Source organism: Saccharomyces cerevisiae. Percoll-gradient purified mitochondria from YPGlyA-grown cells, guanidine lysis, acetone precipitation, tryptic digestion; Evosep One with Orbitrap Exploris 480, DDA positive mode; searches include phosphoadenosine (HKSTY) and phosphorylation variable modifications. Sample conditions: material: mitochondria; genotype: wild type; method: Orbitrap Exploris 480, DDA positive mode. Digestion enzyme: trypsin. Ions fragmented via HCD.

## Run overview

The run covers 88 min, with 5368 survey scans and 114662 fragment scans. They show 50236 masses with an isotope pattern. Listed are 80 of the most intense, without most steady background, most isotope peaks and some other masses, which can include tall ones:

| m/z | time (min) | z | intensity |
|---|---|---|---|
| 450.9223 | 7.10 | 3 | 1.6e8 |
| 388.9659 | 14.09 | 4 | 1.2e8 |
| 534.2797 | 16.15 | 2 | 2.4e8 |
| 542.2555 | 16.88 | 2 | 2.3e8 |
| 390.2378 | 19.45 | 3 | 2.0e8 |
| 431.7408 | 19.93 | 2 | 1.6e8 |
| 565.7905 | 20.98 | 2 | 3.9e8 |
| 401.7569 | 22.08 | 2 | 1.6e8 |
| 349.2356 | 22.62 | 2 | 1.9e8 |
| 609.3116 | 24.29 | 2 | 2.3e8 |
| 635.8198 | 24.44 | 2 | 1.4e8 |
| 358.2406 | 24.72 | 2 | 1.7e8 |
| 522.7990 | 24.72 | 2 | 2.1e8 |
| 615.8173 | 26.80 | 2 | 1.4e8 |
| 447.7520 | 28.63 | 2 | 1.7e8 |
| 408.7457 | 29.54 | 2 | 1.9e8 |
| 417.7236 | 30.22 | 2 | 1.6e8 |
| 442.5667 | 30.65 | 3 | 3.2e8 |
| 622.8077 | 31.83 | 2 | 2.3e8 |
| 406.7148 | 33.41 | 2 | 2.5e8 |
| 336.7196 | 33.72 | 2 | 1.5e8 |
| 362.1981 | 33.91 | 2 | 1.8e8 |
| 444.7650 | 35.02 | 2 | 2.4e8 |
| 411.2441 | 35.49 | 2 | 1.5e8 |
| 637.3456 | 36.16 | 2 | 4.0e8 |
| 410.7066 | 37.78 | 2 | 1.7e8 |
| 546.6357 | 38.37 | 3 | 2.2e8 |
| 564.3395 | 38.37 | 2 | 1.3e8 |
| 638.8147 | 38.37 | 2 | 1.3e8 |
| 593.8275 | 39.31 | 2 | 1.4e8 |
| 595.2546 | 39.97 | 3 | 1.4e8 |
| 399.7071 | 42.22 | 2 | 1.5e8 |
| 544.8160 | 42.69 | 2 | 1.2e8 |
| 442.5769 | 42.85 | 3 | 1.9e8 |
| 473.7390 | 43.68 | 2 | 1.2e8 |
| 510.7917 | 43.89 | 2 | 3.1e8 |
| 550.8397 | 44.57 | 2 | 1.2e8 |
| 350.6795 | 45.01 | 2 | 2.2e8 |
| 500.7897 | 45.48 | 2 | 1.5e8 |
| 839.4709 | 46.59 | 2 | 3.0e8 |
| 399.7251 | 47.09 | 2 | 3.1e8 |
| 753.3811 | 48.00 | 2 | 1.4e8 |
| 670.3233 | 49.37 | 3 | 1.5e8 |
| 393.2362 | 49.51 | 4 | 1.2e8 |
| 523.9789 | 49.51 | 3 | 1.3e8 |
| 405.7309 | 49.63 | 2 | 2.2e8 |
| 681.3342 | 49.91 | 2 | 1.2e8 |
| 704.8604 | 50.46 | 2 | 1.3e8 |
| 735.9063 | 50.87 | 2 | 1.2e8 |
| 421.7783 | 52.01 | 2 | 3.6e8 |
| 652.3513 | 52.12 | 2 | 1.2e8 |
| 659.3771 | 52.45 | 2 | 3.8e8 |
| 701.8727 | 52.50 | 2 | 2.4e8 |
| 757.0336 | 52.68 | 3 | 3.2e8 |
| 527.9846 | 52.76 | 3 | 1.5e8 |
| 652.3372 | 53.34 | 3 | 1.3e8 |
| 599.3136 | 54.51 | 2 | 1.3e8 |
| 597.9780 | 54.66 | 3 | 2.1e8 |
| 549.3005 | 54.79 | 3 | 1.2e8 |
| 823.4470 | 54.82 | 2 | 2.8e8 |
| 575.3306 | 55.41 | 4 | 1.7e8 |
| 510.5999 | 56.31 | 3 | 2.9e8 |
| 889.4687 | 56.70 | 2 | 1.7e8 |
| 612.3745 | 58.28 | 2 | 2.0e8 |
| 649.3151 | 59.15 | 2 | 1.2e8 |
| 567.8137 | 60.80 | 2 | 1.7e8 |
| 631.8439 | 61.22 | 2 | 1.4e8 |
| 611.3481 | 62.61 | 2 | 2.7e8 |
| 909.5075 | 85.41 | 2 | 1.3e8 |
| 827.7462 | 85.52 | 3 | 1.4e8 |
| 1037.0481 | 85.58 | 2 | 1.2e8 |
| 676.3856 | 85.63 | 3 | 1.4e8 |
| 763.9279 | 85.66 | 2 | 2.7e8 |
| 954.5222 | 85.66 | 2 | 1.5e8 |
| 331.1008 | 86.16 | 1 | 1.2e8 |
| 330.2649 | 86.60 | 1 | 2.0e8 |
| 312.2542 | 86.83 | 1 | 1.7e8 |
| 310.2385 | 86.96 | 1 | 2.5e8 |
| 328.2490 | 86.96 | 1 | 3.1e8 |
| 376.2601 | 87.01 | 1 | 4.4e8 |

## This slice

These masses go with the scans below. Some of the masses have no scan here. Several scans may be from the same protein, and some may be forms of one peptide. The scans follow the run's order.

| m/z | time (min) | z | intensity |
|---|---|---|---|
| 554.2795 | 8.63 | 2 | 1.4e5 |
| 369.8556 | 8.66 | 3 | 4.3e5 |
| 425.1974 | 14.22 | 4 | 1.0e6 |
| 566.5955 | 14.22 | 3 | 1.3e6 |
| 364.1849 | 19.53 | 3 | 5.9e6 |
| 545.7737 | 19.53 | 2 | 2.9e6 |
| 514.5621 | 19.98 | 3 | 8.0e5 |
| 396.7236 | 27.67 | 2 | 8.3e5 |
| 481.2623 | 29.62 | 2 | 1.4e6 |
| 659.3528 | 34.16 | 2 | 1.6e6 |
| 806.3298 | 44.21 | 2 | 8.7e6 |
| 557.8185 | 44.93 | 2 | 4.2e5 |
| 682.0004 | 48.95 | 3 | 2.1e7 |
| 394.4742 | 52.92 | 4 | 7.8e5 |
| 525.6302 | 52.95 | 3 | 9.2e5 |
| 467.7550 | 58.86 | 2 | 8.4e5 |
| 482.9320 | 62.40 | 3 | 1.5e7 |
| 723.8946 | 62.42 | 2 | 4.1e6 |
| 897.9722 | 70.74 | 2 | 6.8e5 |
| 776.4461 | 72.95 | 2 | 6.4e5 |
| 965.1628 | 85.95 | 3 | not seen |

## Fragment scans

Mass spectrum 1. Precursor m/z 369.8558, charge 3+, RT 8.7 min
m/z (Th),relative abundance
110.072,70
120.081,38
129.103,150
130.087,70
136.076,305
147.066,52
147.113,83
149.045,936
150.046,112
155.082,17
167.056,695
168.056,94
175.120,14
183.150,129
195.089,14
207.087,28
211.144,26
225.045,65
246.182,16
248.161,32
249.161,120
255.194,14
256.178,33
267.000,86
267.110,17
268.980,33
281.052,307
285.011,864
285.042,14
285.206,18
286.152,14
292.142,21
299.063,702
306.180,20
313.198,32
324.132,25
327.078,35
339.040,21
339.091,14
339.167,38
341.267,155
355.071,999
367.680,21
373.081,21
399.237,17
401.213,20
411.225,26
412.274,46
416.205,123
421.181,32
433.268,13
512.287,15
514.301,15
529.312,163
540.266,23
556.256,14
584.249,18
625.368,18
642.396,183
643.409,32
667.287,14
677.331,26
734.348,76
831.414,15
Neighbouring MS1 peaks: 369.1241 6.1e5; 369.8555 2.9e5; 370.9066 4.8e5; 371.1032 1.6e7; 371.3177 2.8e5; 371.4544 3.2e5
Sequence: IYPGHEYTK
Conf.: 90%
Alternatives: nothing close
Protein: Hydroxyacylglutathione hydrolase, mitochondrial (GLO4, Q12320)
Peak identities:
147.113 y1+
248.161 y2+
411.225 y3+
540.266 y4+
677.331 y5+
339.167 y5++
734.348 y6+
367.680 y6++
831.414 y7+
416.205 y7++
129.103 y1-H2O+
130.087 y1-NH3+
249.161 a2+
110.072 imm. H
136.076 imm. Y

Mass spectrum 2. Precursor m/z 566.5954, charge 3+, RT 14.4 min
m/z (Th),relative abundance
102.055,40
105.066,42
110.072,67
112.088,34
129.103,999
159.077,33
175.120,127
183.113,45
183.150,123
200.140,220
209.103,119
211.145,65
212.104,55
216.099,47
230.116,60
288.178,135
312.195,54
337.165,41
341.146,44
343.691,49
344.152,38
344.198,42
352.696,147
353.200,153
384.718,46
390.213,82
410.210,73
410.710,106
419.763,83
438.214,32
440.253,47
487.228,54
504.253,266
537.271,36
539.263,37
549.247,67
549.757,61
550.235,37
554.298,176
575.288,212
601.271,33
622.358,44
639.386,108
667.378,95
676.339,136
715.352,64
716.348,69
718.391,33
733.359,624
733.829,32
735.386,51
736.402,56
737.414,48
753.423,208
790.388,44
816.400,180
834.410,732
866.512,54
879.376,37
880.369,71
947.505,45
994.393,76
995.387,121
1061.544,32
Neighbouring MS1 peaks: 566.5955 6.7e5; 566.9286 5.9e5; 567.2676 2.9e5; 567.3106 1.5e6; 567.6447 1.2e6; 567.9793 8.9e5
Sequence: SQNRDYDDEPFRR
Conf.: 90%
Alternatives: nothing close
Protein: ATP-dependent RNA helicase MSS116, mitochondrial (MSS116, P15424)
Peak identities:
175.120 y1+
288.178 y4++
352.696 y5++
410.210 y6++
216.099 b2+
601.271 b5+
879.376 b7+
994.393 b8+
343.691 y5-H2O++
102.055 imm. E
112.088 imm. R-NH3
Further peaks fit a co-eluting peptide: AKPLTQNITGTANTNR, charge 3, m/z 567.31; its peaks: b2+ 200.140, y3+ 390.213, y4+ 504.253, y5+ 575.288, b6+ 639.386, y6+ 676.339, y7+ 733.359, b7+ 753.423, y8+ 834.410, b8+ 866.512, y10+ 1061.544

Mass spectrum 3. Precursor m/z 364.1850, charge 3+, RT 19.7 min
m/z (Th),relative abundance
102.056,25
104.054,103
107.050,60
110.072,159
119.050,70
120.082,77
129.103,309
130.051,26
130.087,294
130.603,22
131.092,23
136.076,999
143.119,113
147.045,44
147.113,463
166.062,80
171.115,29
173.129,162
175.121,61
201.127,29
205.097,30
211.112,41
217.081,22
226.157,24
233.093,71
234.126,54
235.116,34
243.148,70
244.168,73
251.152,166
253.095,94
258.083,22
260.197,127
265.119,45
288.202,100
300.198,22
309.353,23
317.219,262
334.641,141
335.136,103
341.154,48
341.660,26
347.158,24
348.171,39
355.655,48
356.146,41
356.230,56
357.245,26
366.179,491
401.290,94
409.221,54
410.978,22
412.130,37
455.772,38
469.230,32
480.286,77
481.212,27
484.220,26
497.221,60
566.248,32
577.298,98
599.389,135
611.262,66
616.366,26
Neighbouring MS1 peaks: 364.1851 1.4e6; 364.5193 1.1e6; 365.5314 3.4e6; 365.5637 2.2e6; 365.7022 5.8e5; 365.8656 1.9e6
Sequence: IHDMNYGLK
Conf.: 99%
Alternatives: nothing close
Protein: ATP-dependent RNA helicase MSS116, mitochondrial (MSS116, P15424)
Peak identities:
147.113 y1+
260.197 y2+
130.603 y2++
317.219 y3+
480.286 y4+
251.152 b2+
366.179 b3+
497.221 b4+
611.262 b5+
129.103 y1-H2O+
130.087 y1-NH3+
577.298 y5-NH3+
348.171 b3-H2O+
143.119 int. GL-CO
171.115 int. GL
253.095 int. HD
335.136 int. NYG
104.054 imm. M
110.072 imm. H
136.076 imm. Y
131.092 y1-NH3+ iso1

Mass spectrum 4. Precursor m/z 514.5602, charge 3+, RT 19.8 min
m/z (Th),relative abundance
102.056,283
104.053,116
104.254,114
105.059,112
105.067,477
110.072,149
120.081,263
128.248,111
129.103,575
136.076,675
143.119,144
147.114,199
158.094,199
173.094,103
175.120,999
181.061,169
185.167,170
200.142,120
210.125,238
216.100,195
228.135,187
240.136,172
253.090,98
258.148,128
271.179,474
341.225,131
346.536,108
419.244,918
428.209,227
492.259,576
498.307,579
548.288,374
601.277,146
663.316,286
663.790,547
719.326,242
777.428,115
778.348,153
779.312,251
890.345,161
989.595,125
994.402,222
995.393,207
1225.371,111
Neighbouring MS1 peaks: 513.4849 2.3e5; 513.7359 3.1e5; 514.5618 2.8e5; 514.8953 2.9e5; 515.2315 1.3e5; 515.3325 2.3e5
Relative to scan 2, this peptide measures about 156.11 Da lighter. Recurring here: scan 2's b2+, b5+, b8+ and y1+. Shifted by that mass, divided by the ion's charge: scan 2's y4++ to 210.125 (y3++ here).
Sequence: SQNRDYDDEPFR
Conf.: 99%
Alternatives: nothing close
Protein: ATP-dependent RNA helicase MSS116, mitochondrial (MSS116, P15424)
Peak identities:
175.120 y1+
419.244 y3+
210.125 y3++
548.288 y4+
663.316 y5+
778.348 y6+
663.790 y10++
216.100 b2+
601.277 b5+
994.402 b8+
158.094 y1-NH3+
719.326 y11-NH3++
102.056 imm. E
120.081 imm. F
136.076 imm. Y

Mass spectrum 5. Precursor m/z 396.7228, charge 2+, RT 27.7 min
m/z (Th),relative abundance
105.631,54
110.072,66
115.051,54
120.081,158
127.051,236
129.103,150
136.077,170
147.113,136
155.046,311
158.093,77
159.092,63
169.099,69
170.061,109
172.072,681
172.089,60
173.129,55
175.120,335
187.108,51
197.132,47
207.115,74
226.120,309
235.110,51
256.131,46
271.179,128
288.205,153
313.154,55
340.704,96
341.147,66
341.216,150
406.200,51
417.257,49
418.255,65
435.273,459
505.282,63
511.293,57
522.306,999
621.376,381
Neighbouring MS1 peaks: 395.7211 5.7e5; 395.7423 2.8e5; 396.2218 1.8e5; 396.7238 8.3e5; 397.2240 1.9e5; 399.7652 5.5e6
Sequence: GNVSFIR
Conf.: 99%
Alternatives: nothing close
Protein: Hydroxyacylglutathione hydrolase, mitochondrial (GLO4, Q12320)
Peak identities:
175.120 y1+
288.205 y2+
435.273 y3+
522.306 y4+
621.376 y5+
172.072 b2+
158.093 y1-NH3+
271.179 y2-NH3+
505.282 y4-NH3+
155.046 b2-NH3+
341.147 b4-NH3+
169.099 int. VS-H2O
187.108 int. VS
207.115 int. SF-CO
235.110 int. SF
120.081 imm. F

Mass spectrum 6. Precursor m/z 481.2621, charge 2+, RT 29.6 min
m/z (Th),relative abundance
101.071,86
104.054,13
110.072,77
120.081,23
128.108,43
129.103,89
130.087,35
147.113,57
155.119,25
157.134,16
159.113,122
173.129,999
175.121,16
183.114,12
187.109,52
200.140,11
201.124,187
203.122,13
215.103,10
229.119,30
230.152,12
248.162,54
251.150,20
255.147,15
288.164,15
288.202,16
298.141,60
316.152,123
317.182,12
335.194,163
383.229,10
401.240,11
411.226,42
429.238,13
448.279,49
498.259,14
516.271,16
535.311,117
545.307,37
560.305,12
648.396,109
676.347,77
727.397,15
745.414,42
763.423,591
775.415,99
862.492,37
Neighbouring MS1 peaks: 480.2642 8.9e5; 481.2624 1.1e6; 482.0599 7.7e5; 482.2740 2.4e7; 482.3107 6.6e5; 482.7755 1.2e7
Sequence: SVVMQELR
Conf.: 90%
Alternatives: nothing close
Protein: Hydroxyacylglutathione hydrolase, mitochondrial (GLO4, Q12320)
Peak identities:
175.121 y1+
288.202 y2+
545.307 y4+
676.347 y5+
775.415 y6+
187.109 b2+
159.113 a2+
101.071 imm. Q
104.054 imm. M

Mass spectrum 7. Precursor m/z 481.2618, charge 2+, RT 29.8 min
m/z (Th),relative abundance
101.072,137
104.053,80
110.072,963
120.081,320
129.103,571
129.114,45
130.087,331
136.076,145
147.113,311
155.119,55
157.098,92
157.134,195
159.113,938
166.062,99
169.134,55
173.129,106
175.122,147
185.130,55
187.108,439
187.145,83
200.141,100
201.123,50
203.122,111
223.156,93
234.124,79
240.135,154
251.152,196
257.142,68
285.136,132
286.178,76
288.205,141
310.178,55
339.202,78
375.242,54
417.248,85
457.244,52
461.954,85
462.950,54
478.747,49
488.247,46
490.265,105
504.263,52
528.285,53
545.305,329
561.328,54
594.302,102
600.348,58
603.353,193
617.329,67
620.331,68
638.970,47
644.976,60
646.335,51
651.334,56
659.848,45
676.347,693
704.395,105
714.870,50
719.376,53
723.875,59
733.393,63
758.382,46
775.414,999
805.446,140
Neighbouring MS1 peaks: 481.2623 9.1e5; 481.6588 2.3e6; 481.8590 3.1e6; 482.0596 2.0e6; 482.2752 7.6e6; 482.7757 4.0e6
The same precursor as scan 6 and at about the same time. The peaks in common include scan 6's b2+, y1+, y2+, y4+, y5+ and y6+.
Sequence: SVVMQELR
Conf.: 99%
Alternatives: nothing close
Protein: Hydroxyacylglutathione hydrolase, mitochondrial (GLO4, Q12320)
Peak identities:
175.122 y1+
288.205 y2+
417.248 y3+
545.305 y4+
676.347 y5+
775.414 y6+
187.108 b2+
286.178 b3+
528.285 y4-NH3+
758.382 y6-NH3+
159.113 a2+
101.072 imm. Q
104.053 imm. M
129.114 imm. R

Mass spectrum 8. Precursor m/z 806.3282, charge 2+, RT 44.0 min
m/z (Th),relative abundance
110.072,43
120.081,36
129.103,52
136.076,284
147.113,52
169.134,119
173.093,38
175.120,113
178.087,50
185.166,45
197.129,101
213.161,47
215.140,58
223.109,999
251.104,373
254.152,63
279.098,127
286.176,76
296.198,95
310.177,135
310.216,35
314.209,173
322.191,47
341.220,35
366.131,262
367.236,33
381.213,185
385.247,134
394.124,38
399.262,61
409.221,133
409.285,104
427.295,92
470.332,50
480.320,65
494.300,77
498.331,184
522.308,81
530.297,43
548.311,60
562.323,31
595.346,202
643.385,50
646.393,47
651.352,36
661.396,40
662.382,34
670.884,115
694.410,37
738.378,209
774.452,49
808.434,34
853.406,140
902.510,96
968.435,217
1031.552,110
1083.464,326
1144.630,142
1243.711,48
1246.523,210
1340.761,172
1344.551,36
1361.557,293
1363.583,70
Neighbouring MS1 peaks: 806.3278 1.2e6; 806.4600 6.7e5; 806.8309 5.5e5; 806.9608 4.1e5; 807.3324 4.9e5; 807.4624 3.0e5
Sequence: SYDYDDDSEISFR
Conf.: 99%
Alternatives: nothing close
Protein: ATP-dependent RNA helicase MSS116, mitochondrial (MSS116, P15424)
Peak identities:
175.120 y1+
322.191 y2+
409.221 y3+
522.308 y4+
651.352 y5+
738.378 y6+
853.406 y7+
968.435 y8+
1083.464 y9+
1246.523 y10+
1361.557 y11+
251.104 b2+
366.131 b3+
223.109 a2+
279.098 int. YD
394.124 int. DYD
120.081 imm. F
136.076 imm. Y

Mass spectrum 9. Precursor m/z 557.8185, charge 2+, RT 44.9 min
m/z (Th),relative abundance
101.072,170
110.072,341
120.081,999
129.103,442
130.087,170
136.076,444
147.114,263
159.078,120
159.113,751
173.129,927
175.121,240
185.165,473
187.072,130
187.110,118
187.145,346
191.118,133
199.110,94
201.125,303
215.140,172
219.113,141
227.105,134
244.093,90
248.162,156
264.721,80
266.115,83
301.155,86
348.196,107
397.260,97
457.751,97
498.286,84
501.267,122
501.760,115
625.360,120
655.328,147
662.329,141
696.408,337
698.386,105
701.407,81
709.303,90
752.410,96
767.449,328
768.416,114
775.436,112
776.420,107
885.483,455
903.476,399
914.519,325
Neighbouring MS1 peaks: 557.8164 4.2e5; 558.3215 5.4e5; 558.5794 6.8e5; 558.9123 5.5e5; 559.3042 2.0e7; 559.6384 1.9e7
Sequence: SIFAAVEHIK
Conf.: 99%
Alternatives: nothing close
Protein: ATP-dependent RNA helicase MSS116, mitochondrial (MSS116, P15424)
Peak identities:
147.114 y1+
397.260 y3+
625.360 y5+
696.408 y6+
767.449 y7+
914.519 y8+
201.125 b2+
348.196 b3+
129.103 y1-H2O+
130.087 y1-NH3+
173.129 a2+
191.118 int. FA-CO
219.113 int. FA
110.072 imm. H
120.081 imm. F

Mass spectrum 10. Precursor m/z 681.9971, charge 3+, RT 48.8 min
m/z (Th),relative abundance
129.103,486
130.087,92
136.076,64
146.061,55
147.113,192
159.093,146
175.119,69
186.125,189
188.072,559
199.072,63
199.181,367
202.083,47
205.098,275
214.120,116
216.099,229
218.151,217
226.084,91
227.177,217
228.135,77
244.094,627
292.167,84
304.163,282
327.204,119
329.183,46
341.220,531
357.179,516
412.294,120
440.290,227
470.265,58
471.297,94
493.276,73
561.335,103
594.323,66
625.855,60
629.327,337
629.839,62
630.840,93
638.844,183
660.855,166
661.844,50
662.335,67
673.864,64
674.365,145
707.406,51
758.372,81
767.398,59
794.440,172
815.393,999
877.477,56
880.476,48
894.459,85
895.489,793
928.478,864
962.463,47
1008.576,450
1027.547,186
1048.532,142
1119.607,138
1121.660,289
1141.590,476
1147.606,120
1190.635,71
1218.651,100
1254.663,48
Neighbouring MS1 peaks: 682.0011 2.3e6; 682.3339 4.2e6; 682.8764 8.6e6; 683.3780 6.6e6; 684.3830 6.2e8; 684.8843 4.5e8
Sequence: not identified

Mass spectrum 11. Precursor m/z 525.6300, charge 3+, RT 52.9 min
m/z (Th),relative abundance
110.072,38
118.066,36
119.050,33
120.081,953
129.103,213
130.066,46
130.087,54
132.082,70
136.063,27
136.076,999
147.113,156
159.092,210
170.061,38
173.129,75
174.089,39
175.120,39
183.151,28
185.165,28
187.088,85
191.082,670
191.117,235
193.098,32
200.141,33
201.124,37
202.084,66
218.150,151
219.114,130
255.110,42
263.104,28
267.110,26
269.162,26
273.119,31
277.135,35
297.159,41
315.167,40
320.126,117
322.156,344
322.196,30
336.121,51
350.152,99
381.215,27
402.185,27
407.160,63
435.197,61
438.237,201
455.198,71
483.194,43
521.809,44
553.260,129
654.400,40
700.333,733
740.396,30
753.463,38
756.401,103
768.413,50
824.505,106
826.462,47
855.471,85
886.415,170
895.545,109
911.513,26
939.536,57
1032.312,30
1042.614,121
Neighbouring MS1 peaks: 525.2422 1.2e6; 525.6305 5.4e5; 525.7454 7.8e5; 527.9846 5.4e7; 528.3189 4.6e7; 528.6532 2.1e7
Sequence: FANSIFAAVEHIKK
Conf.: 99%
Alternatives: nothing close
Protein: ATP-dependent RNA helicase MSS116, mitochondrial (MSS116, P15424)
Peak identities:
147.113 y1+
654.400 y5+
753.463 y6+
824.505 y7+
895.545 y8+
1042.614 y9+
521.809 y9++
219.114 b2+
129.103 y1-H2O+
130.087 y1-NH3+
402.185 b4-H2O+
191.117 a2+
255.110 int. ANS-H2O
273.119 int. ANS
297.159 int. NSI-H2O
315.167 int. NSI
110.072 imm. H
120.081 imm. F

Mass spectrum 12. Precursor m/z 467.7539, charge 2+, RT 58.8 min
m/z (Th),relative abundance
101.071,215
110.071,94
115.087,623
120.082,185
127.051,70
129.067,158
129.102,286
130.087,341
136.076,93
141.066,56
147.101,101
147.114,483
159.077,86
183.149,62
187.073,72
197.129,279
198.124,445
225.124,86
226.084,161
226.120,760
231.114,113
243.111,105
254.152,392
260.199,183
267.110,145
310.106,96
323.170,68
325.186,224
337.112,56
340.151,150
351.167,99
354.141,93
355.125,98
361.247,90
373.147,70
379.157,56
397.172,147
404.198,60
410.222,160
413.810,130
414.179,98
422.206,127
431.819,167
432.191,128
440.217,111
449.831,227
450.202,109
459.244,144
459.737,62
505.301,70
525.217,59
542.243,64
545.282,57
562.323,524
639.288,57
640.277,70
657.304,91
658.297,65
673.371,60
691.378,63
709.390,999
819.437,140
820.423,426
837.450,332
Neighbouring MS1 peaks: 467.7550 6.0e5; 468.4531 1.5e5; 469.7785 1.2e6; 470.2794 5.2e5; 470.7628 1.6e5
Sequence: PQFGGSTIK
Conf.: 99%
Alternatives: nothing close
Protein: 10 kDa heat shock protein, mitochondrial (HSP10, P38910)
Peak identities:
147.114 y1+
260.199 y2+
361.247 y3+
505.301 y5+
562.323 y6+
709.390 y7+
837.450 y8+
226.120 b2+
129.102 y1-H2O+
130.087 y1-NH3+
691.378 y7-H2O+
819.437 y8-H2O+
820.423 y8-NH3+
410.222 y8-H2O++
657.304 b7-H2O+
198.124 a2+
459.244 p-NH3++
101.071 imm. Q
120.082 imm. F

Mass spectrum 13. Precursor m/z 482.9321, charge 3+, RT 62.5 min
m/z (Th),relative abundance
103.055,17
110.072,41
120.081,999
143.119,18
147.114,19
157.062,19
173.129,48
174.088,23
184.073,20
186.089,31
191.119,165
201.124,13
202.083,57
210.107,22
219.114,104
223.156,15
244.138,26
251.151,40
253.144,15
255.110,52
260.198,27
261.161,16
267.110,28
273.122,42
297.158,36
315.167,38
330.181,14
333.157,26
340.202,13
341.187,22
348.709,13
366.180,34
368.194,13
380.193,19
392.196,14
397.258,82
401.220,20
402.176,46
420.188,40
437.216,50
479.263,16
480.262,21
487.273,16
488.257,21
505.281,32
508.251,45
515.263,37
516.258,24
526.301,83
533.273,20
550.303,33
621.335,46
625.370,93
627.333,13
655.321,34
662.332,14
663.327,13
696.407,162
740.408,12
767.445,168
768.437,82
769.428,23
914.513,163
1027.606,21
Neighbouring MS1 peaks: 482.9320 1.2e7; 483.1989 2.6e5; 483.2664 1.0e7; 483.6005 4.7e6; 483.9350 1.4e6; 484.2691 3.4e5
Relative to scan 11, this peptide measures about 128.09 Da lighter. Recurring here: scan 11's b2+ and y1+. Moved by the same mass: scan 11's y5+ to 526.301 (y4+ here), y6+ to 625.370 (y5+ here), y7+ to 696.407 (y6+ here), y8+ to 767.445 (y7+ here), y9+ to 914.513 (y8+ here).
Sequence: FANSIFAAVEHIK
Conf.: 99%
Alternatives: nothing close
Protein: ATP-dependent RNA helicase MSS116, mitochondrial (MSS116, P15424)
Peak identities:
147.114 y1+
260.198 y2+
397.258 y3+
526.301 y4+
625.370 y5+
696.407 y6+
348.709 y6++
767.445 y7+
914.513 y8+
1027.606 y9+
219.114 b2+
333.157 b3+
420.188 b4+
533.273 b5+
402.176 b4-H2O+
515.263 b5-H2O+
662.332 b6-H2O+
191.119 a2+
392.196 a4+
505.281 a5+
173.129 int. SI-CO
174.088 int. NS-CO
184.073 int. NS-H2O
186.089 int. AN
201.124 int. SI
202.083 int. NS
223.156 int. HI-CO
251.151 int. HI
255.110 int. ANS-H2O
261.161 int. IF
267.110 int. EH
273.122 int. ANS
297.158 int. NSI-H2O
315.167 int. NSI
366.180 int. VEH
380.193 int. EHI
437.216 int. AVEH
479.263 int. VEHI
110.072 imm. H
120.081 imm. F

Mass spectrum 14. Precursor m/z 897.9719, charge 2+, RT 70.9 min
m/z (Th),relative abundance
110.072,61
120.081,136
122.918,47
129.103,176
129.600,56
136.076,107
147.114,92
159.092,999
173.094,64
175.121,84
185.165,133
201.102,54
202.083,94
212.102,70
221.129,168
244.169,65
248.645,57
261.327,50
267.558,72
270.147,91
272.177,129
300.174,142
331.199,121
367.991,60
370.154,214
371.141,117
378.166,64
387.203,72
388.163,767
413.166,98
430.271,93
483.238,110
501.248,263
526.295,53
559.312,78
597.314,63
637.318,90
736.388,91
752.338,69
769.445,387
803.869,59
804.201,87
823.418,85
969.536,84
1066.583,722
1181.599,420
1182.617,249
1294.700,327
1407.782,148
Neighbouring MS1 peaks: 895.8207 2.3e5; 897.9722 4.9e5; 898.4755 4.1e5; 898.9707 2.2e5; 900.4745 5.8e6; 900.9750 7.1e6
Sequence: NSWLIDPAEPLEVSPK
Conf.: 99%
Alternatives: nothing close
Protein: Hydroxyacylglutathione hydrolase, mitochondrial (GLO4, Q12320)
Peak identities:
147.114 y1+
244.169 y2+
331.199 y3+
430.271 y4+
559.312 y5+
769.445 y7+
969.536 y9+
1066.583 y10+
1181.599 y11+
1294.700 y12+
1407.782 y13+
202.083 b2+
388.163 b3+
501.248 b4+
129.103 y1-H2O+
370.154 b3-H2O+
371.141 b3-NH3+
483.238 b4-H2O+
597.314 b5-NH3+
272.177 int. WL-CO
300.174 int. WL
387.203 int. SWL
413.166 int. DPAE
637.318 int. PAEPLE
159.092 imm. W

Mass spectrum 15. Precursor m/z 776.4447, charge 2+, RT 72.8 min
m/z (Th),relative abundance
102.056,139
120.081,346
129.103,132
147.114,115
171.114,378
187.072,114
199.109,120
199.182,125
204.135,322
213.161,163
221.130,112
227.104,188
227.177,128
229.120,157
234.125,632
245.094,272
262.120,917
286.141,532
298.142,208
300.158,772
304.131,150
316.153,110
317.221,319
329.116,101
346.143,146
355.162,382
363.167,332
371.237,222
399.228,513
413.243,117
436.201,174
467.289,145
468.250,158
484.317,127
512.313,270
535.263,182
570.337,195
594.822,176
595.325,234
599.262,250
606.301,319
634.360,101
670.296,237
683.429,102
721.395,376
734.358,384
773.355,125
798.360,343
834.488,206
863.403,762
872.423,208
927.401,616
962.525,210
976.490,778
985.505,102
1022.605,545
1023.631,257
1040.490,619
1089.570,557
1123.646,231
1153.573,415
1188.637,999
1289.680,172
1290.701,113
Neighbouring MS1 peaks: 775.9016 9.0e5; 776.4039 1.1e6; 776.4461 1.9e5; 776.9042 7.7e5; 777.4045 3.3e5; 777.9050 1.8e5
Sequence: DSLITPEILPQLGR
Conf.: 90%
Alternatives: nothing close
Protein: Protein MNE1 (MNE1, P24720)
Peak identities:
570.337 y5+
683.429 y6+
1022.605 y9+
1123.646 y10+
316.153 b3+
298.142 b3-H2O+
102.056 imm. E

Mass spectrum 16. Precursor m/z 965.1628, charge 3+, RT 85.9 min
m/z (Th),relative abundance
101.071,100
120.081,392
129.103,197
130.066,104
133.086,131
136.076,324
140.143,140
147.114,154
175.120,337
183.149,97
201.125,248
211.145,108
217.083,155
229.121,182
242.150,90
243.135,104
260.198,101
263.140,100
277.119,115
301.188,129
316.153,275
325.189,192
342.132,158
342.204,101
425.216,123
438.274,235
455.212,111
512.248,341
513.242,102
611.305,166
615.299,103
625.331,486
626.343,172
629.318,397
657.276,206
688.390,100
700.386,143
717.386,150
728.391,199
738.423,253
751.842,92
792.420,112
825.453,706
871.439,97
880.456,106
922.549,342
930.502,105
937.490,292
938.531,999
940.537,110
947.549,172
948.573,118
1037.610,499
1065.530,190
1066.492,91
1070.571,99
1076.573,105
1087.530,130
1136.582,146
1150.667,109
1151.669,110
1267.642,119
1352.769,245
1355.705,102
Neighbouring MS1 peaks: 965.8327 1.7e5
Sequence: SEVLEAVTEEPEDISDIVISLISSYR
Conf.: 99%
Alternatives: nothing close
Protein: ATP-dependent RNA helicase MSS116, mitochondrial (MSS116, P15424)
Peak identities:
175.120 y1+
425.216 y3+
512.248 y4+
625.331 y5+
738.423 y6+
825.453 y7+
938.531 y8+
1037.610 y9+
1150.667 y10+
1352.769 y12+
217.083 b2+
316.153 b3+
629.318 b6+
728.391 b7+
1087.530 b10+
611.305 b6-H2O+
700.386 a7+
201.125 int. VT
229.121 int. EV
243.135 int. LE
342.132 int. PED
342.204 int. EVL
657.276 int. PEDISD
136.076 imm. Y
1151.669 y10+ iso1

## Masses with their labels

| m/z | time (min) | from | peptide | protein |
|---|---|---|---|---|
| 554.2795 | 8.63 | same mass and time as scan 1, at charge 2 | IYPGHEYTK | GLO4 |
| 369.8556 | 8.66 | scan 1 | IYPGHEYTK | GLO4 |
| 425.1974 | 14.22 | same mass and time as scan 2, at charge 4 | SQNRDYDDEPFRR | MSS116 |
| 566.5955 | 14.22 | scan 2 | SQNRDYDDEPFRR | MSS116 |
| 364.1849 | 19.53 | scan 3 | IHDMNYGLK | MSS116 |
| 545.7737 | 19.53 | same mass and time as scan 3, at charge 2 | IHDMNYGLK | MSS116 |
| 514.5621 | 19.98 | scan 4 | SQNRDYDDEPFR | MSS116 |
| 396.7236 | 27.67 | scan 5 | GNVSFIR | GLO4 |
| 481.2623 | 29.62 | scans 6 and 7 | SVVMQELR | GLO4 |
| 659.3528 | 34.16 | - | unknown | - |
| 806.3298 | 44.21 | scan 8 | SYDYDDDSEISFR | MSS116 |
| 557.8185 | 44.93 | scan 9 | SIFAAVEHIK | MSS116 |
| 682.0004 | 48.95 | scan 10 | unknown | - |
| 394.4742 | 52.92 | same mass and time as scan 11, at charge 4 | FANSIFAAVEHIKK | MSS116 |
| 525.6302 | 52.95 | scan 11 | FANSIFAAVEHIKK | MSS116 |
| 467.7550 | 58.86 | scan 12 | PQFGGSTIK | HSP10 |
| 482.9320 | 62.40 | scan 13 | FANSIFAAVEHIK | MSS116 |
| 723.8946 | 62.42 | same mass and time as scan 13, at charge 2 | FANSIFAAVEHIK | MSS116 |
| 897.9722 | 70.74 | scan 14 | NSWLIDPAEPLEVSPK | GLO4 |
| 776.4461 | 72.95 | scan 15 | DSLITPEILPQLGR | MNE1 |
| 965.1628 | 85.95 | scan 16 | SEVLEAVTEEPEDISDIVISLISSYR | MSS116 |

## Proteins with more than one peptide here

- Scans 1, 5, 6, 7 and 14: 4 peptides of Hydroxyacylglutathione hydrolase, mitochondrial (GLO4, Q12320). These scans cover residues 38-53, 194-209 and 272-279 of its 285 residues.
- Scans 2, 3, 4, 8, 9, 11, 13 and 16: 8 peptides of ATP-dependent RNA helicase MSS116, mitochondrial (MSS116, P15424). These scans cover residues 203-211, 352-365, 513-538, 606-618 and 627-639 of its 664 residues.